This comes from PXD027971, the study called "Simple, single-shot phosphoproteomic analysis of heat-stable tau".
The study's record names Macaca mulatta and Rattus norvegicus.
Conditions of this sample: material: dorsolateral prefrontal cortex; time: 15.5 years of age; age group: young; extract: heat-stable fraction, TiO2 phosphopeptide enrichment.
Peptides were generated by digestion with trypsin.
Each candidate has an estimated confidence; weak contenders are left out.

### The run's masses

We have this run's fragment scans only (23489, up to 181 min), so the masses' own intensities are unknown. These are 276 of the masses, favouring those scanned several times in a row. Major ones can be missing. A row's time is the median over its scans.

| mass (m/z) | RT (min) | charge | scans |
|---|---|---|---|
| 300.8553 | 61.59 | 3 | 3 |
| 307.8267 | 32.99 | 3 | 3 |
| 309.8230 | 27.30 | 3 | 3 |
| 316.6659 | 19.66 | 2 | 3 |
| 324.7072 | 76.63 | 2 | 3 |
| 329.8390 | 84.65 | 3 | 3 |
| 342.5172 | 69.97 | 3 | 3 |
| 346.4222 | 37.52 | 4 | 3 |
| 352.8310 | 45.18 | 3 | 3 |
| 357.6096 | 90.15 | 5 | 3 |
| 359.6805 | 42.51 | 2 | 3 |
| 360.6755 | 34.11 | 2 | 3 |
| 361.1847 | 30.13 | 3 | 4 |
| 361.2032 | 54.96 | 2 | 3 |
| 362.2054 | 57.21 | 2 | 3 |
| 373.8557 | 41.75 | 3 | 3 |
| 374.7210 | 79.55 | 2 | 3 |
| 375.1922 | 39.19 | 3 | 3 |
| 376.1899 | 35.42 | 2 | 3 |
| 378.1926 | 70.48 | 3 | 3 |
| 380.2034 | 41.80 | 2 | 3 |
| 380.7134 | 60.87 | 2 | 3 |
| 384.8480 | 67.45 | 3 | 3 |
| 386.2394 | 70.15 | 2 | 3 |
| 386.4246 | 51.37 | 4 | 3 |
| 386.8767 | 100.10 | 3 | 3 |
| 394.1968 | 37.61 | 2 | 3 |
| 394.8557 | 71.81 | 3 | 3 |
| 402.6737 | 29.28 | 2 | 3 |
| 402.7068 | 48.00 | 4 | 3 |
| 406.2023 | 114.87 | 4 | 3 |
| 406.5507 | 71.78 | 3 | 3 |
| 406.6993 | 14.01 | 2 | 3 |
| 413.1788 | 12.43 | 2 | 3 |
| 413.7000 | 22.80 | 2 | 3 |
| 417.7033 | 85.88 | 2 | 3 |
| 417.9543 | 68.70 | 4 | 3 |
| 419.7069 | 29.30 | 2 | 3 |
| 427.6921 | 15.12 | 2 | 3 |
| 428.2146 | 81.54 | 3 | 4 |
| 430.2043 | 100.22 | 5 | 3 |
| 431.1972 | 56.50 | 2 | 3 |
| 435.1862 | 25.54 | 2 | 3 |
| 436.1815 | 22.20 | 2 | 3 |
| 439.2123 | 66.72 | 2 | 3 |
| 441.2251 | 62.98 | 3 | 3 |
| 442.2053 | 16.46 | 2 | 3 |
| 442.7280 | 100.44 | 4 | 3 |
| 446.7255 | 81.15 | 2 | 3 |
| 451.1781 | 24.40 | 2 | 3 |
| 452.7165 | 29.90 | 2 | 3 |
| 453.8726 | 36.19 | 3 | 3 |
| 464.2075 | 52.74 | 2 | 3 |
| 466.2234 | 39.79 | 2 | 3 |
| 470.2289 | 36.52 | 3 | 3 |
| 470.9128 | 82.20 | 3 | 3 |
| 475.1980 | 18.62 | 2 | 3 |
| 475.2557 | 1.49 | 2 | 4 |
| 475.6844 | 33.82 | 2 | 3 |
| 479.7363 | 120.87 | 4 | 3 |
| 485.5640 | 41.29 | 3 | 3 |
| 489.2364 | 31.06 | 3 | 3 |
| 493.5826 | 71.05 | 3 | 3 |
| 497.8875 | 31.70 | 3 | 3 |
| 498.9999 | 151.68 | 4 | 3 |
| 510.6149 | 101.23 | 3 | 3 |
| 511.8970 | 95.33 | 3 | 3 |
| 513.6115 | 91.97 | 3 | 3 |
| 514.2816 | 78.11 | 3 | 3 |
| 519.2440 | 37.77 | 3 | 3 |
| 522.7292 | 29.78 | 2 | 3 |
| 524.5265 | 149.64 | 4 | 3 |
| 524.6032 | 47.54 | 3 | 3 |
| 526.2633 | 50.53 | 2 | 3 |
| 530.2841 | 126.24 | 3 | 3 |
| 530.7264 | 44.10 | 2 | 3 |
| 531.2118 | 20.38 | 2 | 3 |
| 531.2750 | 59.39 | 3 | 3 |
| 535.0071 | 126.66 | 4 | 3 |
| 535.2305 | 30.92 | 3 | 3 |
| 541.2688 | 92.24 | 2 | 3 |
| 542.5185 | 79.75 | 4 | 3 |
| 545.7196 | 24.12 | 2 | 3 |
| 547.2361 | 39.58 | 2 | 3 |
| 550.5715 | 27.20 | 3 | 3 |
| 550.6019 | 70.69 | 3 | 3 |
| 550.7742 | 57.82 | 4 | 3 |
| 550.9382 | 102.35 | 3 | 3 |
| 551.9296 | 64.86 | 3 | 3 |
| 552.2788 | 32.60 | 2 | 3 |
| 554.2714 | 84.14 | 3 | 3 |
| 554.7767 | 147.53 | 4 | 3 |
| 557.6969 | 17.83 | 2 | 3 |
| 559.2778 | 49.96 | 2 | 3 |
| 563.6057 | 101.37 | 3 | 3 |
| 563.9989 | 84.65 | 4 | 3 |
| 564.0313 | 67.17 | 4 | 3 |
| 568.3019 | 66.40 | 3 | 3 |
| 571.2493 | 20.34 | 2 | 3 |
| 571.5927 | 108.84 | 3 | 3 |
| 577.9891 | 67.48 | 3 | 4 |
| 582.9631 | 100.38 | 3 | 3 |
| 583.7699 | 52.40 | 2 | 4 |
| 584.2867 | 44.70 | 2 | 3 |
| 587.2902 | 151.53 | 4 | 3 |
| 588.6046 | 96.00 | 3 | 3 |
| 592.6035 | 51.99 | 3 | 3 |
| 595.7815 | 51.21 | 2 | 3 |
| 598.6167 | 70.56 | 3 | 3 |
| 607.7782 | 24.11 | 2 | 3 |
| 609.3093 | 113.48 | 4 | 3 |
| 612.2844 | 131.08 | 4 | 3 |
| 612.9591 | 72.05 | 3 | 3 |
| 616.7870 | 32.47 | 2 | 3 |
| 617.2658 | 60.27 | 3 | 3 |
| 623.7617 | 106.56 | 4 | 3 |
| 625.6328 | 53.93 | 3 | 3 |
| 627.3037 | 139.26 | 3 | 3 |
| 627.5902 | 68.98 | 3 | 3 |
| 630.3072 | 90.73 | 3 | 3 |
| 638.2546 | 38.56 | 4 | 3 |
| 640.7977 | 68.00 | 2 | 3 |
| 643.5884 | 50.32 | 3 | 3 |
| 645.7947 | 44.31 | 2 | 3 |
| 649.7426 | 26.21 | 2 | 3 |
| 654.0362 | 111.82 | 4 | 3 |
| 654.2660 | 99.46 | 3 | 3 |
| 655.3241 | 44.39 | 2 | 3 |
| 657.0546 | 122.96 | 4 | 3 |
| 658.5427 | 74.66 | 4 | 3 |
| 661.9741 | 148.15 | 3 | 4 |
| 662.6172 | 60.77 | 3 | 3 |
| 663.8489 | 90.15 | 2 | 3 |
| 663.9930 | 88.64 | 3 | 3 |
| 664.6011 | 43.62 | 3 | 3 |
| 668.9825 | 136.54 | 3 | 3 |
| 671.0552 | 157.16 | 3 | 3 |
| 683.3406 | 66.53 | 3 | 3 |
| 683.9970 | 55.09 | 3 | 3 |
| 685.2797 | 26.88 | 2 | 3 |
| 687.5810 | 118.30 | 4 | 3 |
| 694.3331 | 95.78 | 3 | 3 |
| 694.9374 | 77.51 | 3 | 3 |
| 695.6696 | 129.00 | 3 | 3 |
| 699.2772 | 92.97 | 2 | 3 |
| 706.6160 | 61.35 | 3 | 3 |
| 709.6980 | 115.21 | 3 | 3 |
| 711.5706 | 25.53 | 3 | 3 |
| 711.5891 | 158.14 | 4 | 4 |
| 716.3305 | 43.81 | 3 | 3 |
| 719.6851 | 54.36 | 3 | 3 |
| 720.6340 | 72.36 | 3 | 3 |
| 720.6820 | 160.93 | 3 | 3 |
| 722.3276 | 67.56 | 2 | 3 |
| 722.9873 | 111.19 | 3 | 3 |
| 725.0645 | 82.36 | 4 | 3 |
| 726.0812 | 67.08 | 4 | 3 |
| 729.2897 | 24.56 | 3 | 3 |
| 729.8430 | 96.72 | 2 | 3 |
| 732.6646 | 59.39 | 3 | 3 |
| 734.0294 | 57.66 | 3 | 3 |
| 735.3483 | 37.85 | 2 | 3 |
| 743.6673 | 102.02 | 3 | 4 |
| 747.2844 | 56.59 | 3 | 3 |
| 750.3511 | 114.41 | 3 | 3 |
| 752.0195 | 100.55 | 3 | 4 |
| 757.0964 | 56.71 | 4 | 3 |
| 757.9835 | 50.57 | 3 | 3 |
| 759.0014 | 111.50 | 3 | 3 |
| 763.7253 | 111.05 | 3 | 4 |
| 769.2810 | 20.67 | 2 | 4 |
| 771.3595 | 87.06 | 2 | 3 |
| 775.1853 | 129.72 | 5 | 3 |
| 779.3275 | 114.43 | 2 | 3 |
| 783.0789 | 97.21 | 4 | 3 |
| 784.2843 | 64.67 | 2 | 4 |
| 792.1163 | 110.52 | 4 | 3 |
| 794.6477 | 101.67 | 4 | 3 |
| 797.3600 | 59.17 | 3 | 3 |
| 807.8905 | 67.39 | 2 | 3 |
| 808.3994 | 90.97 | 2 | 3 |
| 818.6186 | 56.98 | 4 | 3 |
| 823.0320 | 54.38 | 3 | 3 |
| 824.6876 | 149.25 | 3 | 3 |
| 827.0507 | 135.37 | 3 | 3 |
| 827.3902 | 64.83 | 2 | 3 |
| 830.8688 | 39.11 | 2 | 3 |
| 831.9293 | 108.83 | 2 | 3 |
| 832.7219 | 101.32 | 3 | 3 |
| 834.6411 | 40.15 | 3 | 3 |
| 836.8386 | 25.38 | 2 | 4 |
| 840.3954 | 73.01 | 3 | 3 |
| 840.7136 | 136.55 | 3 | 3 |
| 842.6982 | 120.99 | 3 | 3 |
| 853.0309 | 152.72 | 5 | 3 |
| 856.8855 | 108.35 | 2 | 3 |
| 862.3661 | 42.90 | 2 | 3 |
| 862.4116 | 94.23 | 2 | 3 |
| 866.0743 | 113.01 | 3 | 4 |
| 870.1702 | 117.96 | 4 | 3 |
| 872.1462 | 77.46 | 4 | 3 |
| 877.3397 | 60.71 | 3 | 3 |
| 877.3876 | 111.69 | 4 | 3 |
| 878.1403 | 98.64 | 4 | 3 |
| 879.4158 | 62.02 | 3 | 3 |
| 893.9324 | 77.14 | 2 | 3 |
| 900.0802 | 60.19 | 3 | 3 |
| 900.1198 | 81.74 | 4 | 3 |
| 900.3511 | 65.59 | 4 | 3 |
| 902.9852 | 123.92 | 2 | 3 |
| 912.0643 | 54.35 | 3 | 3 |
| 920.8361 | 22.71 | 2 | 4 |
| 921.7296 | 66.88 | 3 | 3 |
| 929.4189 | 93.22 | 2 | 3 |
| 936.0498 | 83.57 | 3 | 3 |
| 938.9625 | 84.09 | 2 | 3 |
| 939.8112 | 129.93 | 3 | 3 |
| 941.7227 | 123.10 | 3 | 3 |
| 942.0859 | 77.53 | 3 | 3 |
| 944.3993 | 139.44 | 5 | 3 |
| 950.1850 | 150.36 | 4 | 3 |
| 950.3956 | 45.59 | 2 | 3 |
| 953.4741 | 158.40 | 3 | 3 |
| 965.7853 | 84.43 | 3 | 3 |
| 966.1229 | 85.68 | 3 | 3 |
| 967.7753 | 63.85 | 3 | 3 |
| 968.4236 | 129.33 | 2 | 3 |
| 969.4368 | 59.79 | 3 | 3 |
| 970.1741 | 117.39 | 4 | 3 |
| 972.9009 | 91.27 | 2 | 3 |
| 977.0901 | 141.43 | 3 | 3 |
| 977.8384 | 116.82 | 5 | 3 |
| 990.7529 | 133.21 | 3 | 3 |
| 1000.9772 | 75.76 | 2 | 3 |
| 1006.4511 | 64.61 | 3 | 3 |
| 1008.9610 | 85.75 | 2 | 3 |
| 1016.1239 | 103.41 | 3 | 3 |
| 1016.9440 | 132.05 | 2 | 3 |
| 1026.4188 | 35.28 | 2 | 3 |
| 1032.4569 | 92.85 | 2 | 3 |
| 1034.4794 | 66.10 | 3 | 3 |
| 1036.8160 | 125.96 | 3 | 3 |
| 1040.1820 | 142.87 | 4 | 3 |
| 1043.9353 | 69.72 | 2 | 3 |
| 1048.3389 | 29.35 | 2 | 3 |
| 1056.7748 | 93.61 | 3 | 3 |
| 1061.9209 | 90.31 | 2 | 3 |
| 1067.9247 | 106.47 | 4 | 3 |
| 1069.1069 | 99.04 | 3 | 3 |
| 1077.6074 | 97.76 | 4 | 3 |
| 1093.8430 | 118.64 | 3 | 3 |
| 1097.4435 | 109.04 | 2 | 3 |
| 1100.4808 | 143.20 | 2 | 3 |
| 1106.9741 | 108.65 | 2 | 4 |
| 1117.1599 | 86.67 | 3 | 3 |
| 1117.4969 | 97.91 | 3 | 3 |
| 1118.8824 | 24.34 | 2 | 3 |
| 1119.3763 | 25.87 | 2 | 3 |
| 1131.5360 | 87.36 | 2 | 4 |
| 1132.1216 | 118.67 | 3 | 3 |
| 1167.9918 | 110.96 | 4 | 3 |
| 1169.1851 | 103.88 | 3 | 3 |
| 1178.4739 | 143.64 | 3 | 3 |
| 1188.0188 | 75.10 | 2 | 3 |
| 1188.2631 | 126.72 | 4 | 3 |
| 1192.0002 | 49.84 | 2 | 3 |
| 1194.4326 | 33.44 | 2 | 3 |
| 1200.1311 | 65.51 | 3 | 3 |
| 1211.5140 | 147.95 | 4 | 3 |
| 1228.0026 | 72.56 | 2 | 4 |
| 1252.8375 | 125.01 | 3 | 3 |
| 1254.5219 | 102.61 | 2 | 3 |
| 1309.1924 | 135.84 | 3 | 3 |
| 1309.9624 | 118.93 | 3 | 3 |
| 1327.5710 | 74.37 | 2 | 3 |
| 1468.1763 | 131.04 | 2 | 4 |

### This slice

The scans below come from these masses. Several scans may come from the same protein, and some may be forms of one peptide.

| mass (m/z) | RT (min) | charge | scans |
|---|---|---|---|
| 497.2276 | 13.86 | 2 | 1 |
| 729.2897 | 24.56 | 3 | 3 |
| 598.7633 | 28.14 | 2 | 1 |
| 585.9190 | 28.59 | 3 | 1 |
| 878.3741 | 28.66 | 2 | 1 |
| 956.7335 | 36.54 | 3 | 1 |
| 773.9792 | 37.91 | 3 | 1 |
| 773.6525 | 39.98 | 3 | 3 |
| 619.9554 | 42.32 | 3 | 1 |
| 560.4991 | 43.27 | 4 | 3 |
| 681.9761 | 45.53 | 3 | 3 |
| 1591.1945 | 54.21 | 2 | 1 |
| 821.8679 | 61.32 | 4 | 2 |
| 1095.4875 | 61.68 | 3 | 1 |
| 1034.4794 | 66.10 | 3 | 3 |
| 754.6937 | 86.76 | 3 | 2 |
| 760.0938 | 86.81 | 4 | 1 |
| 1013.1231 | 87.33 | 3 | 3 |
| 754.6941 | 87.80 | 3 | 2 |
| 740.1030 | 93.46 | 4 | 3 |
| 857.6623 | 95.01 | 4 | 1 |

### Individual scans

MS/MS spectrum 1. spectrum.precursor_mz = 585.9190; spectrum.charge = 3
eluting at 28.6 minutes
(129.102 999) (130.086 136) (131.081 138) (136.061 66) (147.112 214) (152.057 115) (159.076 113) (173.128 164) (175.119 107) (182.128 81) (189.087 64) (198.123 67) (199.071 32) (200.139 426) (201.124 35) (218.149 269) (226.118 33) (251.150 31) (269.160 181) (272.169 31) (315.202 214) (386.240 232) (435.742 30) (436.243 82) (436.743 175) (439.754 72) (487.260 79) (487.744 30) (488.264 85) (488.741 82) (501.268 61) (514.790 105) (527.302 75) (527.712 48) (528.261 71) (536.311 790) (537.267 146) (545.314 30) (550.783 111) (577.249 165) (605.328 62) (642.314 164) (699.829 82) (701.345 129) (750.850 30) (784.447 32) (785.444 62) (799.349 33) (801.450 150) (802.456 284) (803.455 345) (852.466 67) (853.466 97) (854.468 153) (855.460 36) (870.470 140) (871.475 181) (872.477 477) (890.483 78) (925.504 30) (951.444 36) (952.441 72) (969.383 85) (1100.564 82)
Ion assignments: 129.102 = y1-H2O | 200.139 = y2-H2O | 218.149 = y2 | 386.240 = y4 | 315.202 = y3 | 147.112 = y1 | 642.314 = y13-H3PO4²⁺ | 131.081 = a2 | 130.086 = y1-NH3 | 701.345 = y7 | 159.076 = b2 | 550.783 = y11²⁺ | 1100.564 = y11 | 699.829 = y14-H3PO4²⁺ | 501.268 = y5 | 201.124 = y2-NH3 | 799.349 = y15²⁺
Call: ASTDNS[+79.9663]PSSKAEDAPAK (confident, 99%)
Source protein: Neuromodulin (EGK_11312, G7MKD0)

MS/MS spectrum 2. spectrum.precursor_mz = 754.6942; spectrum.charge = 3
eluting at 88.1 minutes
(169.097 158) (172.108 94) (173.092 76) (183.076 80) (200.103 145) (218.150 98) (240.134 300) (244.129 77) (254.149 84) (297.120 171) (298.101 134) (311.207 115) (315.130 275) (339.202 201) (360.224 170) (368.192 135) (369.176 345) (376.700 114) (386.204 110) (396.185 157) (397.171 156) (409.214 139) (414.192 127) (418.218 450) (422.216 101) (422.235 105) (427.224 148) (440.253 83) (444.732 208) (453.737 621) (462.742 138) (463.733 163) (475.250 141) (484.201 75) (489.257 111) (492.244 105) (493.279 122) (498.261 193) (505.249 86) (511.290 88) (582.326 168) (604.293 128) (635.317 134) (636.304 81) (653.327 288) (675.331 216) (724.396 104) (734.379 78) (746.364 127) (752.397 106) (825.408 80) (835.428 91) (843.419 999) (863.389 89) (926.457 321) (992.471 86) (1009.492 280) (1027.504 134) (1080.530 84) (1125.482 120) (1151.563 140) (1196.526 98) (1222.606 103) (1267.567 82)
Ion assignments: 843.419 = y9 | 369.176 = internal PAAE | 926.457 = y10-H3PO4 | 240.134 = internal PAA | 653.327 = b7 | 315.130 = b3 | 675.331 = y7 | 339.202 = internal VPAA | 297.120 = b3-H2O | 360.224 = y4 | 463.733 = y10-H3PO4²⁺ | 169.097 = internal PA | 396.185 = b4-H2O | 397.171 = b4-NH3 | 200.103 = b2 | 475.250 = y5 | 1027.504 = y11-H3PO4 | 298.101 = b3-NH3 | 635.317 = b7-H2O | 604.293 = y6 | 746.364 = y8 | 1125.482 = y11 | 752.397 = b8 | 724.396 = a8 | 422.216 = y9²⁺ | 1196.526 = y12 | 218.150 = y2 | 172.108 = a2 | 835.428 = b9-H2O | 511.290 = internal PAAVTA | 440.253 = internal PAAVT | 1267.567 = y13 | 636.304 = b7-NH3 | 183.076 = b2-NH3 | 825.408 = y9-H2O | 734.379 = b8-H2O | 244.129 = internal TAA | 173.092 = internal TA | 484.201 = internal PAAED
Call: QADVPAAVTAAAATT[+79.9663]PAAEDAAAK (confident, 98%)
Source protein: Neuromodulin (EGK_11312, G7MKD0)

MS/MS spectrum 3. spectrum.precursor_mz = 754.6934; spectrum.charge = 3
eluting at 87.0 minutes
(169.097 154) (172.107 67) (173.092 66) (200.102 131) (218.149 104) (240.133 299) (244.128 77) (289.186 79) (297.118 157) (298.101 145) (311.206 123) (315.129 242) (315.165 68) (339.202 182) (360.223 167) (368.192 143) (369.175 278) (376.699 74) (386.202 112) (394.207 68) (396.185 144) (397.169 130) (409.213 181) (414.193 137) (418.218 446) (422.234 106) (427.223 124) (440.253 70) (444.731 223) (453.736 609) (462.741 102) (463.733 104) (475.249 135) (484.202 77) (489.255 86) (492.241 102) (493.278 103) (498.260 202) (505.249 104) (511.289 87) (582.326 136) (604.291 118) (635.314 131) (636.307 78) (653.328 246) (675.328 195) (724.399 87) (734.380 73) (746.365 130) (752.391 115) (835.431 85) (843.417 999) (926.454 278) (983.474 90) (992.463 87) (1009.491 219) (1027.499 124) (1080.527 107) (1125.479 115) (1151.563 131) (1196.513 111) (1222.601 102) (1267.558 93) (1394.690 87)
The same precursor as scan 2. Recurring here: that scan's y5, y6, y7, y8, y9, y11, y12 and y13.
Ion assignments: 843.417 = y9 | 240.133 = internal PAA | 926.454 = y10-H3PO4 | 369.175 = internal PAAE | 653.328 = b7 | 315.129 = b3 | 675.328 = y7 | 339.202 = internal VPAA | 360.223 = y4 | 297.118 = b3-H2O | 169.097 = internal PA | 298.101 = b3-NH3 | 396.185 = b4-H2O | 414.193 = b4 | 475.249 = y5 | 635.314 = b7-H2O | 200.102 = b2 | 746.365 = y8 | 397.169 = b4-NH3 | 1027.499 = y11-H3PO4 | 604.291 = y6 | 752.391 = b8 | 1125.479 = y11 | 386.202 = a4 | 1196.513 = y12 | 463.733 = y10-H3PO4²⁺ | 218.149 = y2 | 1267.558 = y13 | 724.399 = a8 | 511.289 = internal PAAVTA | 835.431 = b9-H2O | 289.186 = y3 | 244.128 = internal TAA | 484.202 = internal PAAED | 734.380 = b8-H2O | 315.165 = internal TAAA | 172.107 = a2 | 173.092 = internal TA
Call: QADVPAAVTAAAATT[+79.9663]PAAEDAAAK (confident, 98%)
Source protein: Neuromodulin (EGK_11312, G7MKD0)

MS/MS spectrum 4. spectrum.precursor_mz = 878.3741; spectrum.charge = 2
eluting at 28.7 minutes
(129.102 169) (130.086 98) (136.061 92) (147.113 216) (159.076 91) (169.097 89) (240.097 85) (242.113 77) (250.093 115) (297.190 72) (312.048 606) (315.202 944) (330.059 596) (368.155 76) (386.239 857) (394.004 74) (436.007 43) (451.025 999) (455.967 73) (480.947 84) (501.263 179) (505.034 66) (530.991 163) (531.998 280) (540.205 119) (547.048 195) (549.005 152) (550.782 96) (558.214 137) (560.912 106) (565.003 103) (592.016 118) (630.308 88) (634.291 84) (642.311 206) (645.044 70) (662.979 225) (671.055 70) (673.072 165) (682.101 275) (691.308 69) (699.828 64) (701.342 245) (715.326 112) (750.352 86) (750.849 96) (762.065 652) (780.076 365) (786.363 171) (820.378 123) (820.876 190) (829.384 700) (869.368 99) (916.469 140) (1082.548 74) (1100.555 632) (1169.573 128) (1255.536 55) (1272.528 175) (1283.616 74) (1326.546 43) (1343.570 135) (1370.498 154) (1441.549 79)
Same neutral mass as scan 1, at another charge and at about the same time. The peaks in common include scan 1's b2, y1, y3, y4, y5, y7, y11 and y11²⁺.
Ion assignments: 315.202 = y3 | 386.239 = y4 | 829.384 = precursor-H3PO4²⁺ | 1100.555 = y11 | 701.342 = y7 | 147.113 = y1 | 642.311 = y13-H3PO4²⁺ | 501.263 = y5 | 1272.528 = b13-H3PO4 | 129.102 = y1-H2O | 1370.498 = b13 | 916.469 = y9 | 558.214 = b6-H3PO4 | 1343.570 = b14-H3PO4 | 1169.573 = y12-H3PO4 | 869.368 = precursor-H2O²⁺ | 130.086 = y1-NH3 | 550.782 = y11²⁺ | 750.849 = y15-H3PO4²⁺ iso1 | 159.076 = b2 | 169.097 = internal AP | 630.308 = y6 | 750.352 = y15-H3PO4²⁺ | 634.291 = y12²⁺ | 1441.549 = b14 | 242.113 = b3-H2O | 1283.616 = y13-H3PO4 | 1082.548 = y11-H2O | 297.190 = y3-H2O | 691.308 = y13²⁺ | 699.828 = y14-H3PO4²⁺
Call: ASTDNS[+79.9663]PSSKAEDAPAK (confident, 99%)
Source protein: Neuromodulin (EGK_11312, G7MKD0)

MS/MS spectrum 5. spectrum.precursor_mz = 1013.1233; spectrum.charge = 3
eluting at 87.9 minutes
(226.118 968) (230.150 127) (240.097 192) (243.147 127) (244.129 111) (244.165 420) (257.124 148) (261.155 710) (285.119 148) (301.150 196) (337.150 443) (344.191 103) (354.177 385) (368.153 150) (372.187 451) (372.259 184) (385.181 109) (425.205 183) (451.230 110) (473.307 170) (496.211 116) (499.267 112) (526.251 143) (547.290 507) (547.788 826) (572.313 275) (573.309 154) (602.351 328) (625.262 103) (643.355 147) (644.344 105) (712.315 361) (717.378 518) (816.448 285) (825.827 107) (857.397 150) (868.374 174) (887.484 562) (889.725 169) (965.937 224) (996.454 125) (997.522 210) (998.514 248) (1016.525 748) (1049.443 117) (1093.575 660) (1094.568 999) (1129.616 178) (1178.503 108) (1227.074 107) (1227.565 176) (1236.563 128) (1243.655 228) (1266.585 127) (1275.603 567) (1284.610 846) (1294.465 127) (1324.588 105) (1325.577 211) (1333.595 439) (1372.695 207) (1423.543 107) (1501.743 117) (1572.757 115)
Ion assignments: 226.118 = b3-H2O | 1284.610 = y24-H3PO4²⁺ | 1016.525 = y9 | 887.484 = y8 | 717.378 = y6 | 372.187 = b4 | 1333.595 = y24²⁺ | 244.165 = y2 | 354.177 = b4-H2O | 602.351 = y5 | 816.448 = y7 | 998.514 = y9-H2O | 1243.655 = y11 | 1372.695 = y12 | 301.150 = internal TAQ | 372.259 = y3 | 425.205 = internal PPTE | 1129.616 = y10 | 473.307 = y4 | 526.251 = internal PPTET | 230.150 = internal TK | 1501.743 = y13 | 244.129 = b3 | 451.230 = b5-H2O | 1324.588 = y24-H2O²⁺ | 344.191 = a4
Call: ATAQPPTETGESS[+79.9663]QAEENIEAVDETKPK (unlikely, 30%) / ATAQPPTETGES[+79.9663]SQAEENIEAVDETKPK (unlikely, 30%) / ATAQPPT[+79.9663]ETGESSQAEENIEAVDETKPK (unlikely, 20%) / ATAQPPTET[+79.9663]GESSQAEENIEAVDETKPK (unlikely, 20%)
Same sequence; the site is what is uncertain.
Source protein: Neuromodulin (EGK_11312, G7MKD0)

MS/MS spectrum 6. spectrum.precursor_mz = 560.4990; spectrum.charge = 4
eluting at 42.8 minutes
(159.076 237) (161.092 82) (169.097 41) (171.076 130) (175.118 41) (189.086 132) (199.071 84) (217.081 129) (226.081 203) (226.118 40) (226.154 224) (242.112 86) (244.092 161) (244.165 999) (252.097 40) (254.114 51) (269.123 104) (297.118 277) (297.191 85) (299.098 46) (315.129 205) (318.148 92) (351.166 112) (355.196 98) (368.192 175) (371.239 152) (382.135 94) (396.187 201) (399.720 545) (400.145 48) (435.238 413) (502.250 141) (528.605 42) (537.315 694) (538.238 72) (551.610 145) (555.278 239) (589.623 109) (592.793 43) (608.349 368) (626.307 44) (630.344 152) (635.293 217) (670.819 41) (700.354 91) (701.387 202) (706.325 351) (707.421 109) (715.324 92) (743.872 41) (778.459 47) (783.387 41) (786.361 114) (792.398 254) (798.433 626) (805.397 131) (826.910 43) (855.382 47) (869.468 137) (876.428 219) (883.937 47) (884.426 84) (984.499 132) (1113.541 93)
Compared with scan 1, the neutral mass is about 483.23 Da heavier. Recurring here: scan 1's b2. Moved by the same mass: scan 1's y1 to 630.344 (y5 here), y2 to 701.387 (y6 here), y3 to 798.433 (y7 here), y4 to 869.468 (y8 here), y5 to 984.499 (y9 here).
Ion assignments: 244.165 = y2 | 798.433 = y7 | 399.720 = y7²⁺ | 435.238 = y8²⁺ | 792.398 = y15²⁺ | 555.278 = internal PAKEE | 159.076 = b2 | 226.154 = y2-H2O | 701.387 = y6 | 630.344 = y5 | 502.250 = y4 | 869.468 = y8 | 189.086 = internal ST | 984.499 = y9 | 171.076 = internal ST-H2O | 217.081 = internal TD | 355.196 = y3-H2O | 1113.541 = y10 | 700.354 = y13²⁺ | 242.112 = b3-H2O | 297.191 = internal PAK | 199.071 = internal TD-H2O | 161.092 = internal ST-CO | 883.937 = y17-H3PO4²⁺ | 826.910 = y16-H3PO4²⁺ | 592.793 = y11²⁺ | 528.605 = y15³⁺ | 783.387 = y15-H2O²⁺ | 743.872 = y14²⁺ | 169.097 = internal AP
Call: ASTDNS[+79.9663]PSSKAEDAPAKEEPK (probable, 95%)
Source protein: Neuromodulin (EGK_11312, G7MKD0)

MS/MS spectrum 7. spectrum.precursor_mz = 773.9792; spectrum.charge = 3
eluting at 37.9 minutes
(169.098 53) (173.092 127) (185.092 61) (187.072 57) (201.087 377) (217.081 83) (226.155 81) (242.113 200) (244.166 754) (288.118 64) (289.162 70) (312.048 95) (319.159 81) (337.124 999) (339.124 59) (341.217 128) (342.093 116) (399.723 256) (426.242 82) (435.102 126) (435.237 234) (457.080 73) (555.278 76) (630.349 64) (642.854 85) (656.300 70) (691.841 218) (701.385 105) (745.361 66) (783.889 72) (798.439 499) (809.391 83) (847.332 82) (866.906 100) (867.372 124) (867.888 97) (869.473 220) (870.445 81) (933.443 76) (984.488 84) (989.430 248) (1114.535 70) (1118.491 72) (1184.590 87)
Ion assignments: 244.166 = y2 | 798.439 = y7 | 399.723 = y7²⁺ | 435.237 = y8²⁺ | 869.473 = y8 | 242.113 = b3-H2O | 701.385 = y6 | 866.906 = y16-H3PO4²⁺ | 1184.590 = y11 | 984.488 = y9 | 426.242 = y8-H2O²⁺ | 226.155 = y2-H2O | 555.278 = internal PAKEE | 630.349 = y5
Call: ASTDNS[+79.9663]PSS[+79.9663]KAEDAPAKEEPK at M+1 (unlikely, 30%) / ASTDNS[+79.9663]PS[+79.9663]SKAEDAPAKEEPK at M+1 (unlikely, 30%) / AS[+79.9663]TDNS[+79.9663]PSSKAEDAPAKEEPK at M+1 (unlikely, 10%) / ASTDNSPS[+79.9663]S[+79.9663]KAEDAPAKEEPK at M+1 (unlikely, 5%)
Same sequence; the site is what is uncertain.
Source protein: Neuromodulin (EGK_11312, G7MKD0), if the peptide is right

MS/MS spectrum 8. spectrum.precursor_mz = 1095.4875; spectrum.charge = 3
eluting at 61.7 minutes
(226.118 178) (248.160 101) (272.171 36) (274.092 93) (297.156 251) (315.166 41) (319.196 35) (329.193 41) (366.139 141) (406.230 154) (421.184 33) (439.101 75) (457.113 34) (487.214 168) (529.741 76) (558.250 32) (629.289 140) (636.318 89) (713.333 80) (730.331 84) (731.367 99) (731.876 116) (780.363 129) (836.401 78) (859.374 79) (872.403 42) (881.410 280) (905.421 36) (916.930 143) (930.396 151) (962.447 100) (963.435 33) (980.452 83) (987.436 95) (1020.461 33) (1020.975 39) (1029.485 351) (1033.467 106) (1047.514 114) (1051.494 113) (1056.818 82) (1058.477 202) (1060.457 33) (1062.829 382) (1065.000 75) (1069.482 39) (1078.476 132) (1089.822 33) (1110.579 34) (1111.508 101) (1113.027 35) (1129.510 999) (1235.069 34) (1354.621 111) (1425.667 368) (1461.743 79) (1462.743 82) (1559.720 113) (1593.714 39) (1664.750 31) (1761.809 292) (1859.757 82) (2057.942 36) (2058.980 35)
Ion assignments: 1129.510 = b12 | 1062.829 = precursor-H3PO4³⁺ | 1425.667 = b15 | 1029.485 = y21-H3PO4²⁺ | 1761.809 = y18-H3PO4 | 881.410 = y18-H3PO4²⁺ | 297.156 = b3-H2O | 1058.477 = b11 | 226.118 = internal PQ | 487.214 = b5 | 406.230 = y4 | 930.396 = y18²⁺ | 916.930 = y19-H3PO4²⁺ | 629.289 = b7 | 1078.476 = y21²⁺ | 1051.494 = y11 | 1354.621 = b14 | 1033.467 = y11-H2O | 1111.508 = b12-H2O | 248.160 = y2 | 962.447 = y10-H2O | 987.436 = b10 | 636.318 = y6 | 730.331 = b8 | 980.452 = y10 | 713.333 = b15²⁺ | 859.374 = b9 | 836.401 = y8 | 529.741 = b11²⁺ | 1065.000 = y22-H3PO4²⁺ | 315.166 = b3 | 1593.714 = y16-H3PO4 | 905.421 = y9-H2O | 2057.942 = y21-H3PO4 | 319.196 = y3 | 421.184 = b9-H2O²⁺ | 963.435 = y10-NH3 | 1089.822 = precursor-NH3³⁺ | 558.250 = b6 | 1664.750 = y17-H3PO4
Call: KGEGDAATEQAAPQAPASS[+79.9663]EEKAGSAETESATK (possible, 50%) / KGEGDAATEQAAPQAPAS[+79.9663]SEEKAGSAETESATK (possible, 45%) / KGEGDAATEQAAPQAPASSEEKAGS[+79.9663]AETESATK (unlikely, 5%)
Same sequence; the site is what is uncertain.
Source protein: Neuromodulin (EGK_11312, G7MKD0)

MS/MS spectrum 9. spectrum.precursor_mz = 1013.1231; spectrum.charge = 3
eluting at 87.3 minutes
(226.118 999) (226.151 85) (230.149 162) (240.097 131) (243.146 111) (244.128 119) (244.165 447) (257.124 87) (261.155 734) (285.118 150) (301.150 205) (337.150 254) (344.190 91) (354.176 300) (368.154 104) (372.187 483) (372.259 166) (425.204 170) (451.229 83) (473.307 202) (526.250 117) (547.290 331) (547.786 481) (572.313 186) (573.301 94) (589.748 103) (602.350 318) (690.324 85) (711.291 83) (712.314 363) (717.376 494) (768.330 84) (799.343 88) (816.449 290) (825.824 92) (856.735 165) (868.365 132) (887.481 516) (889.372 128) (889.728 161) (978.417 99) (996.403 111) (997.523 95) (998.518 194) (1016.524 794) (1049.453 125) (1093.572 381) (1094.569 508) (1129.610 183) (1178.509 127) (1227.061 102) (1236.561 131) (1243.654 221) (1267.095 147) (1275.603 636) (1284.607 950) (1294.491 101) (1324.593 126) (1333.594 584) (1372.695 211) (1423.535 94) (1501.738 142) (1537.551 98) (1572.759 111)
Ion assignments: 226.118 = b3-H2O | 1284.607 = y24-H3PO4²⁺ | 1016.524 = y9 | 1333.594 = y24²⁺ | 887.481 = y8 | 717.376 = y6 | 372.187 = b4 | 244.165 = y2 | 602.350 = y5 | 354.176 = b4-H2O | 816.449 = y7 | 1243.654 = y11 | 1372.695 = y12 | 301.150 = internal TAQ | 473.307 = y4 | 998.518 = y9-H2O | 1129.610 = y10 | 425.204 = internal PPTE | 372.259 = y3 | 230.149 = internal TK | 1501.738 = y13 | 1324.593 = y24-H2O²⁺ | 244.128 = b3 | 526.250 = internal PPTET | 1572.759 = y14 | 344.190 = a4 | 451.229 = b5-H2O
Call: ATAQPPTETGESS[+79.9663]QAEENIEAVDETKPK (unlikely, 30%) / ATAQPPTETGES[+79.9663]SQAEENIEAVDETKPK (unlikely, 30%) / ATAQPPT[+79.9663]ETGESSQAEENIEAVDETKPK (unlikely, 20%) / ATAQPPTET[+79.9663]GESSQAEENIEAVDETKPK (unlikely, 20%)
Same sequence; the site is what is uncertain.
Source protein: Neuromodulin (EGK_11312, G7MKD0)

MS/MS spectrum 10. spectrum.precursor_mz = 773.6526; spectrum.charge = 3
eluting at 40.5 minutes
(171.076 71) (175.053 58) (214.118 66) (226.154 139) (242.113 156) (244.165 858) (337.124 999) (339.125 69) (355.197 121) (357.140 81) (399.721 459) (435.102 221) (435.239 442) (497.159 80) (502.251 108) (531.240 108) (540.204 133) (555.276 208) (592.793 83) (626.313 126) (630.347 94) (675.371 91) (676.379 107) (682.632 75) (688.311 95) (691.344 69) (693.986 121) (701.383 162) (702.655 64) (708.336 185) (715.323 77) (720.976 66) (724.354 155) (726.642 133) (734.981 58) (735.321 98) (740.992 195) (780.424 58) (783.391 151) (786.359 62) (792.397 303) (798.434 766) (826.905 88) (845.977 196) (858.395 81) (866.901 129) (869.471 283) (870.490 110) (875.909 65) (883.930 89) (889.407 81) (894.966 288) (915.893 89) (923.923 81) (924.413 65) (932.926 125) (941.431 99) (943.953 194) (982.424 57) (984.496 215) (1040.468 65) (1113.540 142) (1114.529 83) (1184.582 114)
Against scan 6, the neutral mass is about 79.97 Da heavier. Shared peaks include that scan's y7, y7²⁺, y8, y8²⁺, y9, y10, y11²⁺ and y15²⁺.
Ion assignments: 244.165 = y2 | 798.434 = y7 | 399.721 = y7²⁺ | 435.239 = y8²⁺ | 792.397 = y15²⁺ | 869.471 = y8 | 984.496 = y9 | 555.276 = internal PAKEE | 740.992 = precursor-H3PO4³⁺ | 701.383 = y6 | 242.113 = b3-H3PO4 | 783.391 = y15-H2O²⁺ | 1113.540 = y10 | 226.154 = y2-H2O | 866.901 = y16-H2O²⁺ | 932.926 = y17²⁺ | 355.197 = y3-H2O | 1184.582 = y11 | 502.251 = y4 | 630.347 = y5 | 883.930 = y17-H3PO4²⁺ | 826.905 = y16-H3PO4²⁺ | 592.793 = y11²⁺ | 357.140 = b4-H3PO4 | 691.344 = y13-H2O²⁺ | 924.413 = y17-NH3²⁺ | 780.424 = y7-H2O
Call: AS[+79.9663]TDNS[+79.9663]PSSKAEDAPAKEEPK (possible, 55%) / AS[+79.9663]TDNSPSS[+79.9663]KAEDAPAKEEPK (unlikely, 15%) / AST[+79.9663]DNS[+79.9663]PSSKAEDAPAKEEPK (unlikely, 15%) / AS[+79.9663]TDNSPS[+79.9663]SKAEDAPAKEEPK (unlikely, 5%)
Same sequence; the site is what is uncertain.
Source protein: Neuromodulin (EGK_11312, G7MKD0)

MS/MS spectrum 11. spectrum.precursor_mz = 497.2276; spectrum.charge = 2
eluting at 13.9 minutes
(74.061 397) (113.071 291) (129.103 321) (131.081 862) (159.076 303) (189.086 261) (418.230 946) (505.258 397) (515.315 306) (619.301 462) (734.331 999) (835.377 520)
Ion assignments: 734.331 = y7 | 418.230 = y4 | 131.081 = a2 | 835.377 = y8 | 619.301 = y6 | 74.061 = imm. T | 505.258 = y5 | 129.103 = y1-H2O | 159.076 = b2 | 189.086 = internal ST
Call: ASTDNSPSSK (confident, 99%)
Source protein: Neuromodulin (EGK_11312, G7MKD0)

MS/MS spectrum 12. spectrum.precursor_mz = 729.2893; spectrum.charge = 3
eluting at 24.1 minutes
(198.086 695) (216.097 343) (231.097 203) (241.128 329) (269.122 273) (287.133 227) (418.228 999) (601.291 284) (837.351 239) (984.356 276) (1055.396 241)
Ion assignments: 418.228 = y4 | 198.086 = b3-H2O | 216.097 = b3 | 601.291 = y6-H3PO4 | 984.356 = y9-H3PO4 | 269.122 = b4-H2O | 1055.396 = y10-H3PO4 | 287.133 = b4 | 231.097 = internal ET
Call: AGSAETESATKAS[+79.9663]TDNS[+79.9663]PSSK (possible, 50%) / AGSAETESATKAST[+79.9663]DNS[+79.9663]PSSK (unlikely, 15%) / AGSAETES[+79.9663]ATKASTDNS[+79.9663]PSSK (unlikely, 5%)
Same sequence; the site is what is uncertain.
Source protein: Neuromodulin (EGK_11312, G7MKD0), if the peptide is right

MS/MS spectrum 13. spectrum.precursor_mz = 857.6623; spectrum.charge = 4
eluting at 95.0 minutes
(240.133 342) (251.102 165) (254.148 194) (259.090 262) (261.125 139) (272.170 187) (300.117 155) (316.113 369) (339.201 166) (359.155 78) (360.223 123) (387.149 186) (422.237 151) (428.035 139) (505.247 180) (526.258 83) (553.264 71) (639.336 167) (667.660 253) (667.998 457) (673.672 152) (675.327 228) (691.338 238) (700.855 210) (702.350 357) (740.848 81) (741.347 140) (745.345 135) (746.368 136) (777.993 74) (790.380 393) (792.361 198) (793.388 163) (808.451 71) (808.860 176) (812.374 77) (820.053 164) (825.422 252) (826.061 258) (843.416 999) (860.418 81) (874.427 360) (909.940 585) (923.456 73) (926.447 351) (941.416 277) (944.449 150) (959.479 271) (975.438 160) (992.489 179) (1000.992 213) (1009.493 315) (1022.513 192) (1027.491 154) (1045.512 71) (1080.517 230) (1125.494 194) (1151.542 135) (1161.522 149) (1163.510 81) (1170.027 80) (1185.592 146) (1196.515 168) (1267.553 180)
Compared with scan 2, this peptide measures about 1165.56 Da heavier. Recurring here: scan 2's y4, y7, y8, y9, y12 and y13.
Ion assignments: 843.416 = y9 | 909.940 = b18²⁺ | 790.380 = b15²⁺ | 316.113 = b3 | 874.427 = b17²⁺ | 926.447 = y10-H3PO4 | 240.133 = internal APA | 941.416 = b9 | 959.479 = b19²⁺ | 259.090 = internal EE | 675.327 = y7 | 1000.992 = b20-H2O²⁺ | 387.149 = b4 | 1267.553 = y13 | 1196.515 = y12 | 339.201 = internal VPAA | 1027.491 = y11-H3PO4 | 673.672 = b20³⁺ | 741.347 = b14²⁺ iso1 | 746.368 = y8 | 360.223 = y4 | 740.848 = b14²⁺ | 359.155 = a4 | 812.374 = b8 | 1045.512 = b21²⁺
Call: AEDAPAKEEPKQADVPAAVTAAAATT[+79.9663]PAAEDAAAK (likely, 75%) / AEDAPAKEEPKQADVPAAVTAAAAT[+79.9663]TPAAEDAAAK (unlikely, 20%)
Same sequence; the site is what is uncertain.
Source protein: Neuromodulin (EGK_11312, G7MKD0)

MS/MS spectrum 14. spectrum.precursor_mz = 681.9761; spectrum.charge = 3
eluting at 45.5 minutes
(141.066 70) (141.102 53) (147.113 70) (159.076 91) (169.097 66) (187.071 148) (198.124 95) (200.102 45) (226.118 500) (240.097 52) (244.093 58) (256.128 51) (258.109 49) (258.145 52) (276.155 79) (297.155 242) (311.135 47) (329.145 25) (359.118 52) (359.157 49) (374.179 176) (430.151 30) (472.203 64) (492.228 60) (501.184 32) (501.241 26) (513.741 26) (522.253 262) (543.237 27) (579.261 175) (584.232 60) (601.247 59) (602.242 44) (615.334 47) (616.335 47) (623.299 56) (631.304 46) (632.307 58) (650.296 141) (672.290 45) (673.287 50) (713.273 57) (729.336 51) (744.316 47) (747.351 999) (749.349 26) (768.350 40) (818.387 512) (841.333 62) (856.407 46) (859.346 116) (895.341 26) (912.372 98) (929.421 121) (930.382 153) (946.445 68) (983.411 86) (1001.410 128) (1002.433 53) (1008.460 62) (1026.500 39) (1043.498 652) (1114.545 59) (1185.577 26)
Ion assignments: 747.351 = y7 | 1043.498 = y10 | 818.387 = y8 | 226.118 = internal PQ | 522.253 = y10²⁺ | 297.155 = internal APQ | 374.179 = y7²⁺ | 579.261 = y5 | 930.382 = b10 | 187.071 = b2 | 650.296 = y6 | 1001.410 = b11 | 929.421 = y19²⁺ | 859.346 = b9 | 912.372 = b10-H2O | 198.124 = internal PQ-CO | 159.076 = a2 | 983.411 = b11-H2O | 276.155 = y2 | 147.113 = y1 | 946.445 = y9 | 169.097 = internal AP | 472.203 = internal PASSE | 841.333 = b9-H2O | 492.228 = y4 | 584.232 = b7-H2O | 1114.545 = y11 | 601.247 = internal PASSEE | 244.093 = b3 | 713.273 = b8-H2O | 141.102 = internal AP-CO | 258.145 = y2-H2O | 359.118 = b4 | 240.097 = internal EQ-H2O | 256.128 = internal PAS | 729.336 = y7-H2O | 359.157 = internal TEQ | 258.109 = internal EQ | 311.135 = internal EQA-H2O | 200.102 = internal QA | 602.242 = b7 | 430.151 = b5 | 513.741 = y10-NH3²⁺ | 1185.577 = y12 | 329.145 = internal EQA
Call: GEGDAATEQAAPQAPASSEEK (confident, 99%)
Source protein: Neuromodulin (EGK_11312, G7MKD0)

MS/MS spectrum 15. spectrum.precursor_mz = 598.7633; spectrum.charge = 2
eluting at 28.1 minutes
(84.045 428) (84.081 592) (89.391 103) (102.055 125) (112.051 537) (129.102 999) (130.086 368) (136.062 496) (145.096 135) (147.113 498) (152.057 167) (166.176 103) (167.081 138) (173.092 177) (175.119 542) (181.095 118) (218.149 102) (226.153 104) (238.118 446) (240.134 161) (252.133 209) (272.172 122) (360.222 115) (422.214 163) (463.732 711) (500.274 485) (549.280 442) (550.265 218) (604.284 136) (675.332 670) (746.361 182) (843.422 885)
Relative to scan 3, this peptide measures about 1065.55 Da lighter. Recurring here: scan 3's y2, y4, y6, y7, y8 and y9.
Ion assignments: 129.102 = y1-H2O | 843.422 = y9 | 463.732 = y10-H3PO4²⁺ | 675.332 = y7 | 84.081 = imm. K-NH3 | 147.113 = y1 | 84.045 = imm. E-H2O | 130.086 = y1-NH3 | 746.361 = y8 | 173.092 = b2 | 422.214 = y9²⁺ | 240.134 = internal PAA | 604.284 = y6 | 145.096 = a2 | 102.055 = imm. E | 360.222 = y4 | 218.149 = y2
Call: ATT[+79.9663]PAAEDAAAK (confident, 99%)
Source protein: Neuromodulin (EGK_11312, G7MKD0)

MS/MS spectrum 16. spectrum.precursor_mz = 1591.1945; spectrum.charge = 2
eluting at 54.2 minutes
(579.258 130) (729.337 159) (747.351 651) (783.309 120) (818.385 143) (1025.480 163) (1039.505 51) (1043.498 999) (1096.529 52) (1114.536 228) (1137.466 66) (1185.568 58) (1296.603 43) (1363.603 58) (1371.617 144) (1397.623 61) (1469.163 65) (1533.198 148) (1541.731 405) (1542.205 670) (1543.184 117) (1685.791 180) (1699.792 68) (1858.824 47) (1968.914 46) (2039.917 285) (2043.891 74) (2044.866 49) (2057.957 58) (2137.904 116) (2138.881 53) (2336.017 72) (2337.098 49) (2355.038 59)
Ion assignments: 1043.498 = y10 | 747.351 = y7 | 2039.917 = b21-H3PO4 | 1114.536 = y11 | 1685.791 = y17 | 1025.480 = y10-H2O | 729.337 = y7-H2O | 1371.617 = y27²⁺ | 818.385 = y8 | 579.258 = y5 | 783.309 = b8-H3PO4 | 2137.904 = b21 | 2043.891 = y21 | 1137.466 = b10 | 1397.623 = b14-H3PO4 | 1185.568 = y12 | 1096.529 = b11-H3PO4 | 1039.505 = b10-H3PO4 | 1296.603 = y13-NH3
Call: AGET[+79.9663]PSEEKKGEGDAATEQAAPQAPASSEEK at M+1 (likely, 80%) / AGETPS[+79.9663]EEKKGEGDAATEQAAPQAPASSEEK at M+1 (unlikely, 10%)
Same sequence; the site is what is uncertain.
Source protein: Neuromodulin (EGK_11312, G7MKD0)

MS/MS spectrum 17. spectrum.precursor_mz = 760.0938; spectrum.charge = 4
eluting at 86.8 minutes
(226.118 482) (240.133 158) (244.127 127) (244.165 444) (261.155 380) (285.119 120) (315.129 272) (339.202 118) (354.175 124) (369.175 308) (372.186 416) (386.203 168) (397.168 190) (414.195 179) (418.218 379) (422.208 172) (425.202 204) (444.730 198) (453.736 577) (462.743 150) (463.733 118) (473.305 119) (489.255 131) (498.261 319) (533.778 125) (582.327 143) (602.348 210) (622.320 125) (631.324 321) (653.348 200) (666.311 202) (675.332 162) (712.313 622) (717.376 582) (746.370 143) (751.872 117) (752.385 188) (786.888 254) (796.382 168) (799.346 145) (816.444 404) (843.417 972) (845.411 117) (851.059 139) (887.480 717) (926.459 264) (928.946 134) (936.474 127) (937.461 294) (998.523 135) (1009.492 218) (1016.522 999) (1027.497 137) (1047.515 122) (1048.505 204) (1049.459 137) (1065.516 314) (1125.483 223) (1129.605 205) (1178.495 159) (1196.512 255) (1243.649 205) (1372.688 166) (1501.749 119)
Ion assignments: 1016.522 = y9 | 887.480 = y8 | 717.376 = y6 | 226.118 = b3-H2O | 244.165 = y2 | 372.186 = b4 | 816.444 = y7 | 786.888 = y14²⁺ | 602.348 = y5 | 1129.605 = y10 | 1243.649 = y11 | 425.202 = internal PPTE | 796.382 = b8 | 1372.688 = y12 | 928.946 = y17-H3PO4²⁺ | 244.127 = b3 | 354.175 = b4-H2O | 473.305 = y4
Call: ATAQPPTETGES[+79.9663]SQAEENIEAVDETKPK (possible, 55%) / ATAQPPTETGESS[+79.9663]QAEENIEAVDETKPK (possible, 40%)
Same sequence; the site is what is uncertain.
Source protein: Neuromodulin (EGK_11312, G7MKD0)

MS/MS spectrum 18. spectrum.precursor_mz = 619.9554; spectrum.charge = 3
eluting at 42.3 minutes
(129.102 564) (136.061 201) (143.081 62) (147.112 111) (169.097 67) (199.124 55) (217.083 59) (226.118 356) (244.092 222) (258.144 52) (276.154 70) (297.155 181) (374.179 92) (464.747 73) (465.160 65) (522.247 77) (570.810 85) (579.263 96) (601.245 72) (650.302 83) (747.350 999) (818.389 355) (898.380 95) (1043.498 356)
Relative to scan 14, the neutral mass is about 186.06 Da lighter. The peaks in common include scan 14's y2, y5, y6, y7, y7²⁺, y8, y10 and y10²⁺. Moved by the same mass: scan 14's b5 to 244.092 (b3 here).
Ion assignments: 747.350 = y7 | 129.102 = y1-H2O | 226.118 = internal PQ | 1043.498 = y10 | 818.389 = y8 | 244.092 = b3 | 297.155 = internal APQ | 147.112 = y1 | 579.263 = y5 | 374.179 = y7²⁺ | 650.302 = y6 | 522.247 = y10²⁺ | 601.245 = internal PASSEE | 276.154 = y2 | 169.097 = internal AP | 143.081 = internal AA | 217.083 = internal SE | 258.144 = y2-H2O
Call: GDAATEQAAPQAPASSEEK (probable, 90%)
Source protein: Neuromodulin (EGK_11312, G7MKD0)

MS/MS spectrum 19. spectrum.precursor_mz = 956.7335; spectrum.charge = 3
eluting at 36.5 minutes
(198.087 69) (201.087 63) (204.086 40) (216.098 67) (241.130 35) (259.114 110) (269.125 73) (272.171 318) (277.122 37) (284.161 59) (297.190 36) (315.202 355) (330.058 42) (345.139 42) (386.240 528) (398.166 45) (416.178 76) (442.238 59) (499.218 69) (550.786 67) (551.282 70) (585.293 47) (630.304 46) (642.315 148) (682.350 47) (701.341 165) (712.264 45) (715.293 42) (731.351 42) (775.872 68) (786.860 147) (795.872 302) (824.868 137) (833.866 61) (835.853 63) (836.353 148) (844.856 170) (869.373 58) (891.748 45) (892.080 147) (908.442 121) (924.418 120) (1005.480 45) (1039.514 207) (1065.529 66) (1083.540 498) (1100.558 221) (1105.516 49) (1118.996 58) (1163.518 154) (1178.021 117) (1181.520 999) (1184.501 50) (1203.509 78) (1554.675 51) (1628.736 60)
Relative to scan 1, the neutral mass is about 1112.44 Da heavier. The peaks in common include that scan's y3, y4, y7, y11 and y11²⁺.
Ion assignments: 386.240 = y4 | 1083.540 = y11-NH3 | 315.202 = y3 | 1100.558 = y11 | 701.341 = y7 | 642.315 = y13-H3PO4²⁺ | 1178.021 = y23-H3PO4²⁺ | 416.178 = b5 | 269.125 = b4-H2O | 499.218 = b6-H2O | 198.087 = b3-H2O | 216.098 = b3 | 550.786 = y11²⁺ | 869.373 = y17-H3PO4²⁺ | 585.293 = y12-H3PO4²⁺ | 630.304 = y6 | 398.166 = b5-H2O | 715.293 = b8-H2O | 345.139 = internal GSAE | 297.190 = y3-H2O
Call: AGSAETESATKAS[+79.9663]TDNS[+79.9663]PSSKAEDAPAK (possible, 60%) / AGSAETESATKAST[+79.9663]DNS[+79.9663]PSSKAEDAPAK (unlikely, 20%)
Same sequence; the site is what is uncertain.
Source protein: Neuromodulin (EGK_11312, G7MKD0), if the peptide is right

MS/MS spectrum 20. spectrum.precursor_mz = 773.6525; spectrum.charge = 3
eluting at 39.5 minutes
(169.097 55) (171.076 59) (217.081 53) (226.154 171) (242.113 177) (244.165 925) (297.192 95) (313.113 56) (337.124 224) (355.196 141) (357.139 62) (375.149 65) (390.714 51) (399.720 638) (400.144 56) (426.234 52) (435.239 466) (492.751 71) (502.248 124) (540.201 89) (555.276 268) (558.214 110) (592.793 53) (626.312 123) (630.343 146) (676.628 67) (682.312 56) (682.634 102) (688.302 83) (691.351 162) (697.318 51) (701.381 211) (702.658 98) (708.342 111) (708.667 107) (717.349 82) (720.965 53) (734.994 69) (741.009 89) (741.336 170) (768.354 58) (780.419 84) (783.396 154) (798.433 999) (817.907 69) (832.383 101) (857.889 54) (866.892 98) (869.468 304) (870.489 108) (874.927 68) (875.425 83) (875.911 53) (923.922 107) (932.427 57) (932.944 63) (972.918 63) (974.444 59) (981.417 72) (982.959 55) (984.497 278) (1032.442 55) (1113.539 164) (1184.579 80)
Against scan 6, this peptide measures about 79.97 Da heavier. The peaks in common include that scan's y6, y7, y7²⁺, y8, y8²⁺, y9, y10 and y11²⁺. Shifted by that mass, divided by the ion's charge: scan 6's y15²⁺ to 832.383.
Ion assignments: 798.433 = y7 | 244.165 = y2 | 399.720 = y7²⁺ | 435.239 = y8²⁺ | 869.468 = y8 | 984.497 = y9 | 555.276 = internal PAKEE | 701.381 = y6 | 242.113 = b3-H2O | 226.154 = y2-H2O | 1113.539 = y10 | 691.351 = y13-H3PO4²⁺ | 783.396 = y15-H3PO4²⁺ | 630.343 = y5 | 355.196 = y3-H2O | 502.248 = y4 | 558.214 = b6-H3PO4 | 923.922 = y17-H3PO4²⁺ | 832.383 = y15²⁺ | 866.892 = y16-H3PO4²⁺ | 297.192 = internal PAK | 780.419 = y7-H2O | 1184.579 = y11 | 981.417 = y18-H3PO4²⁺ | 492.751 = y9²⁺ | 375.149 = b4 | 357.139 = b4-H2O | 169.097 = internal AP | 592.793 = y11²⁺ | 217.081 = internal TD | 720.965 = y19³⁺ | 426.234 = y8-H2O²⁺ | 390.714 = y7-H2O²⁺
Call: ASTDNS[+79.9663]PSS[+79.9663]KAEDAPAKEEPK (probable, 90%) / ASTDNS[+79.9663]PS[+79.9663]SKAEDAPAKEEPK (unlikely, 10%)
Same sequence; the site is what is uncertain.
Source protein: Neuromodulin (EGK_11312, G7MKD0)

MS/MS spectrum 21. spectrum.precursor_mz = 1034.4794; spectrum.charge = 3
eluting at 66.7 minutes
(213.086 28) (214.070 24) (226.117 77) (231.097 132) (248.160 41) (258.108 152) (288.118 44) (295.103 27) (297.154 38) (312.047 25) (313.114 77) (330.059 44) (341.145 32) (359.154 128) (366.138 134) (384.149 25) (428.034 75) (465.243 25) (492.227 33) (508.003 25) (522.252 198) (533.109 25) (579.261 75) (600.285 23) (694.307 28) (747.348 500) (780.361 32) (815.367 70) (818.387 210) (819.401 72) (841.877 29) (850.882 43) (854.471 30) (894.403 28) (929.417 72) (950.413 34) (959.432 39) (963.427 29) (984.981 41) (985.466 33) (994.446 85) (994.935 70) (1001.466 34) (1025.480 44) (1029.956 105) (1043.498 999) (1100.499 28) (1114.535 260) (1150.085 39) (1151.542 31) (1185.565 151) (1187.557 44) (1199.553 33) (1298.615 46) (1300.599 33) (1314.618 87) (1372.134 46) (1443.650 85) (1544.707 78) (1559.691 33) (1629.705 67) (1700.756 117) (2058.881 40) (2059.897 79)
Compared with scan 14, the neutral mass is about 1057.51 Da heavier. Recurring here: scan 14's y4, y5, y7, y8, y10, y10²⁺ and y12. Shifted by that mass: scan 14's b11 to 2058.881 (b21 here).
Ion assignments: 1043.498 = y10 | 747.348 = y7 | 1114.535 = b11 | 818.387 = y8 | 522.252 = y10²⁺ | 258.108 = b3 | 1185.565 = y12 | 231.097 = internal ET | 359.154 = b4 | 1029.956 = b21²⁺ | 1314.618 = y13 | 994.446 = b20²⁺ | 1443.650 = y14 | 2059.897 = b21 iso1 | 1544.707 = y15 | 226.117 = internal PQ | 579.261 = y5 | 929.417 = b9 | 1372.134 = y27²⁺ | 1025.480 = y10-H2O | 288.118 = internal GET | 2058.881 = b21 | 297.154 = internal APQ | 950.413 = b19-NH3²⁺ | 1300.599 = b13 | 492.227 = y4 | 341.145 = b4-H2O | 213.086 = internal ET-H2O | 894.403 = b18²⁺ | 465.243 = internal PQAPA
Call: AGETPSEEKKGEGDAATEQ[+0.9840]AAPQAPASSEEK (confident, 99%)
Source protein: Neuromodulin (EGK_11312, G7MKD0)

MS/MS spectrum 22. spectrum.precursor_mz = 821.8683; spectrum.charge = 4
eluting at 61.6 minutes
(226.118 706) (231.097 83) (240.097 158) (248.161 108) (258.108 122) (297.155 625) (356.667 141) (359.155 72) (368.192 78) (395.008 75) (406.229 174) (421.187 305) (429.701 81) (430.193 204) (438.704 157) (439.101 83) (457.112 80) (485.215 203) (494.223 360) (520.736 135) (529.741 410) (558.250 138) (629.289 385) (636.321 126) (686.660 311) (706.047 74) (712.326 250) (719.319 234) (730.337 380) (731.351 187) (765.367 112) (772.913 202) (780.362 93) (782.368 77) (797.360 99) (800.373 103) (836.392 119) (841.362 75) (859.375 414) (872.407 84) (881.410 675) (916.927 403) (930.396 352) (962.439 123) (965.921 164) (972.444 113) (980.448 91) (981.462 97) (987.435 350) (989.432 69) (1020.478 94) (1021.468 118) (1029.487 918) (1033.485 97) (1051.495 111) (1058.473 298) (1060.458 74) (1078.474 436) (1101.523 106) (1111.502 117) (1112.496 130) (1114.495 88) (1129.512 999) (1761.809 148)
Ion assignments: 1129.512 = b12 | 1029.487 = y21-H3PO4²⁺ | 226.118 = internal PQ | 881.410 = y18-H3PO4²⁺ | 297.155 = b3-H2O | 1078.474 = y21²⁺ | 859.375 = b9 | 529.741 = b11²⁺ | 916.927 = y19-H3PO4²⁺ | 629.289 = b7 | 730.337 = b8 | 494.223 = b10²⁺ | 930.396 = y18²⁺ | 987.435 = b10 | 421.187 = b9-H2O²⁺ | 1058.473 = b11 | 712.326 = b8-H2O | 719.319 = y21³⁺ | 430.193 = b9²⁺ | 485.215 = b10-H2O²⁺ | 406.229 = y4 | 965.921 = y19²⁺ | 240.097 = internal EQ-H2O | 1761.809 = y18-H3PO4 | 356.667 = b8-H2O²⁺ | 558.250 = b6 | 520.736 = b11-H2O²⁺ | 1112.496 = b12-NH3 | 636.321 = y6 | 962.439 = y10-H2O | 258.108 = internal EQ | 836.392 = y8 | 1111.502 = b12-H2O | 765.367 = y7 | 1051.495 = y11 | 248.161 = y2 | 1101.523 = a12 | 1033.485 = y11-H2O | 980.448 = y10 | 231.097 = internal TE | 368.192 = internal QAAP | 841.362 = b9-H2O | 359.155 = internal TEQ | 989.432 = b30³⁺
Call: KGEGDAATEQAAPQAPAS[+79.9663]SEEKAGSAETESATK (unlikely, 35%) / KGEGDAATEQAAPQAPASS[+79.9663]EEKAGSAETESATK (unlikely, 35%) / KGEGDAATEQAAPQAPASSEEKAGS[+79.9663]AETESATK (unlikely, 25%)
Same sequence; the site is what is uncertain.
Source protein: Neuromodulin (EGK_11312, G7MKD0)

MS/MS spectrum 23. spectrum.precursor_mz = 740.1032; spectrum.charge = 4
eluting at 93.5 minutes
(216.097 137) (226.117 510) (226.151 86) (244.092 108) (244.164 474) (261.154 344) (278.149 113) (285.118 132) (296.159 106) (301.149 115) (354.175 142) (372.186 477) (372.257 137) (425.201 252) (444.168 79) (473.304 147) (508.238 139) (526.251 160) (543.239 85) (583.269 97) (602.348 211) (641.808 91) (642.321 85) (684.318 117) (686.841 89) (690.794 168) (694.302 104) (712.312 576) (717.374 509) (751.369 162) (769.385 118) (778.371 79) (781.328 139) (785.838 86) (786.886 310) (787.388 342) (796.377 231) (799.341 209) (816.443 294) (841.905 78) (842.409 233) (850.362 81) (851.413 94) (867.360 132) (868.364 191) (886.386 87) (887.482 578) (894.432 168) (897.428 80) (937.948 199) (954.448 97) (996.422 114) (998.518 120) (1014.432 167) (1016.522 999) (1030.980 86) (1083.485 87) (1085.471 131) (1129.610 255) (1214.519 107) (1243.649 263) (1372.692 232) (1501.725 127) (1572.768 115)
Ion assignments: 1016.522 = y9 | 887.482 = y8 | 226.117 = b3-H2O | 717.374 = y6 | 372.186 = b4 | 244.164 = y2 | 787.388 = y14²⁺ iso1 | 786.886 = y14²⁺ | 816.443 = y7 | 1243.649 = y11 | 1129.610 = y10 | 425.201 = internal PPTE | 842.409 = y15-NH3²⁺ | 1372.692 = y12 | 796.377 = b8 | 602.348 = y5 | 937.948 = y17²⁺ | 894.432 = y16²⁺ | 751.369 = y13²⁺ | 526.251 = internal PPTET | 473.304 = y4 | 354.175 = b4-H2O | 372.257 = y3 | 216.097 = internal SQ | 1501.725 = y13 | 998.518 = y9-H2O | 1572.768 = y14 | 301.149 = internal TAQ | 278.149 = internal PPT-H2O | 244.092 = internal EN | 296.159 = internal PPT | 583.269 = internal PPTETG | 954.448 = b10 | 1083.485 = b11 | 1030.980 = y19²⁺ | 897.428 = b9 | 444.168 = internal AEEN | 778.371 = b8-H2O | 841.905 = y15-H2O²⁺
Call: ATAQPPTETGESSQAEENIEAVDETKPK (confident, 99%)
Source protein: Neuromodulin (EGK_11312, G7MKD0)

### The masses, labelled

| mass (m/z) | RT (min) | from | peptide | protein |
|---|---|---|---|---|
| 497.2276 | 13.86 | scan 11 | ASTDNSPSSK | Neuromodulin (G7MKD0) |
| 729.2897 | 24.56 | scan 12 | AGSAETESATKAS[+79.9663]TDNS[+79.9663]PSSK (uncertain) | Neuromodulin (G7MKD0), if the peptide is right |
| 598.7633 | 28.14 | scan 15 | ATT[+79.9663]PAAEDAAAK | Neuromodulin (G7MKD0) |
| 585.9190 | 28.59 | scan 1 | ASTDNS[+79.9663]PSSKAEDAPAK | Neuromodulin (G7MKD0) |
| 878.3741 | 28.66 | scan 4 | ASTDNS[+79.9663]PSSKAEDAPAK | Neuromodulin (G7MKD0) |
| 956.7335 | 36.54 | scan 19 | AGSAETESATKAS[+79.9663]TDNS[+79.9663]PSSKAEDAPAK (uncertain) | Neuromodulin (G7MKD0), if the peptide is right |
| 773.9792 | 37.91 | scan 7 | ASTDNS[+79.9663]PSS[+79.9663]KAEDAPAKEEPK at M+1 (only a guess) | Neuromodulin (G7MKD0), if the peptide is right |
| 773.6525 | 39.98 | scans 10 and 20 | ASTDNS[+79.9663]PSS[+79.9663]KAEDAPAKEEPK (site uncertain) | Neuromodulin (G7MKD0) |
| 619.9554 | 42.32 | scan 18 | GDAATEQAAPQAPASSEEK | Neuromodulin (G7MKD0) |
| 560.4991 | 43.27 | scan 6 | ASTDNS[+79.9663]PSSKAEDAPAKEEPK | Neuromodulin (G7MKD0) |
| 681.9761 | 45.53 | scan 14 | GEGDAATEQAAPQAPASSEEK | Neuromodulin (G7MKD0) |
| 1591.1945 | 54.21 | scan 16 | AGET[+79.9663]PSEEKKGEGDAATEQAAPQAPASSEEK at M+1 (site uncertain) | Neuromodulin (G7MKD0) |
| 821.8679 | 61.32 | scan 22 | KGEGDAATEQAAPQAPAS[+79.9663]SEEKAGSAETESATK (site uncertain) | Neuromodulin (G7MKD0) |
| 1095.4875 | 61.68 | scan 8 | KGEGDAATEQAAPQAPASS[+79.9663]EEKAGSAETESATK (site uncertain) | Neuromodulin (G7MKD0) |
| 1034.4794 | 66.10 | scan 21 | AGETPSEEKKGEGDAATEQ[+0.9840]AAPQAPASSEEK | Neuromodulin (G7MKD0) |
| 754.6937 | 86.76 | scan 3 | QADVPAAVTAAAATT[+79.9663]PAAEDAAAK | Neuromodulin (G7MKD0) |
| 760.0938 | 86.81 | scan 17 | ATAQPPTETGES[+79.9663]SQAEENIEAVDETKPK (site uncertain) | Neuromodulin (G7MKD0) |
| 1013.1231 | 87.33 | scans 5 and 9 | ATAQPPTETGESS[+79.9663]QAEENIEAVDETKPK (site uncertain) | Neuromodulin (G7MKD0) |
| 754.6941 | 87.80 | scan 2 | QADVPAAVTAAAATT[+79.9663]PAAEDAAAK | Neuromodulin (G7MKD0) |
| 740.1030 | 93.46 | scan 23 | ATAQPPTETGESSQAEENIEAVDETKPK | Neuromodulin (G7MKD0) |
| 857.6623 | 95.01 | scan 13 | AEDAPAKEEPKQADVPAAVTAAAATT[+79.9663]PAAEDAAAK (site uncertain) | Neuromodulin (G7MKD0) |

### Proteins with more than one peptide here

- Scans 1, 2, 3, 4, 5, 6, 8, 9, 10, 11, 13, 14, 15, 16, 17, 18, 20, 21, 22 and 23: 11 peptides of Neuromodulin (EGK_11312, G7MKD0). These scans cover residues 141-255 of its 275 residues. Scans 7, 12 and 19 may belong here too.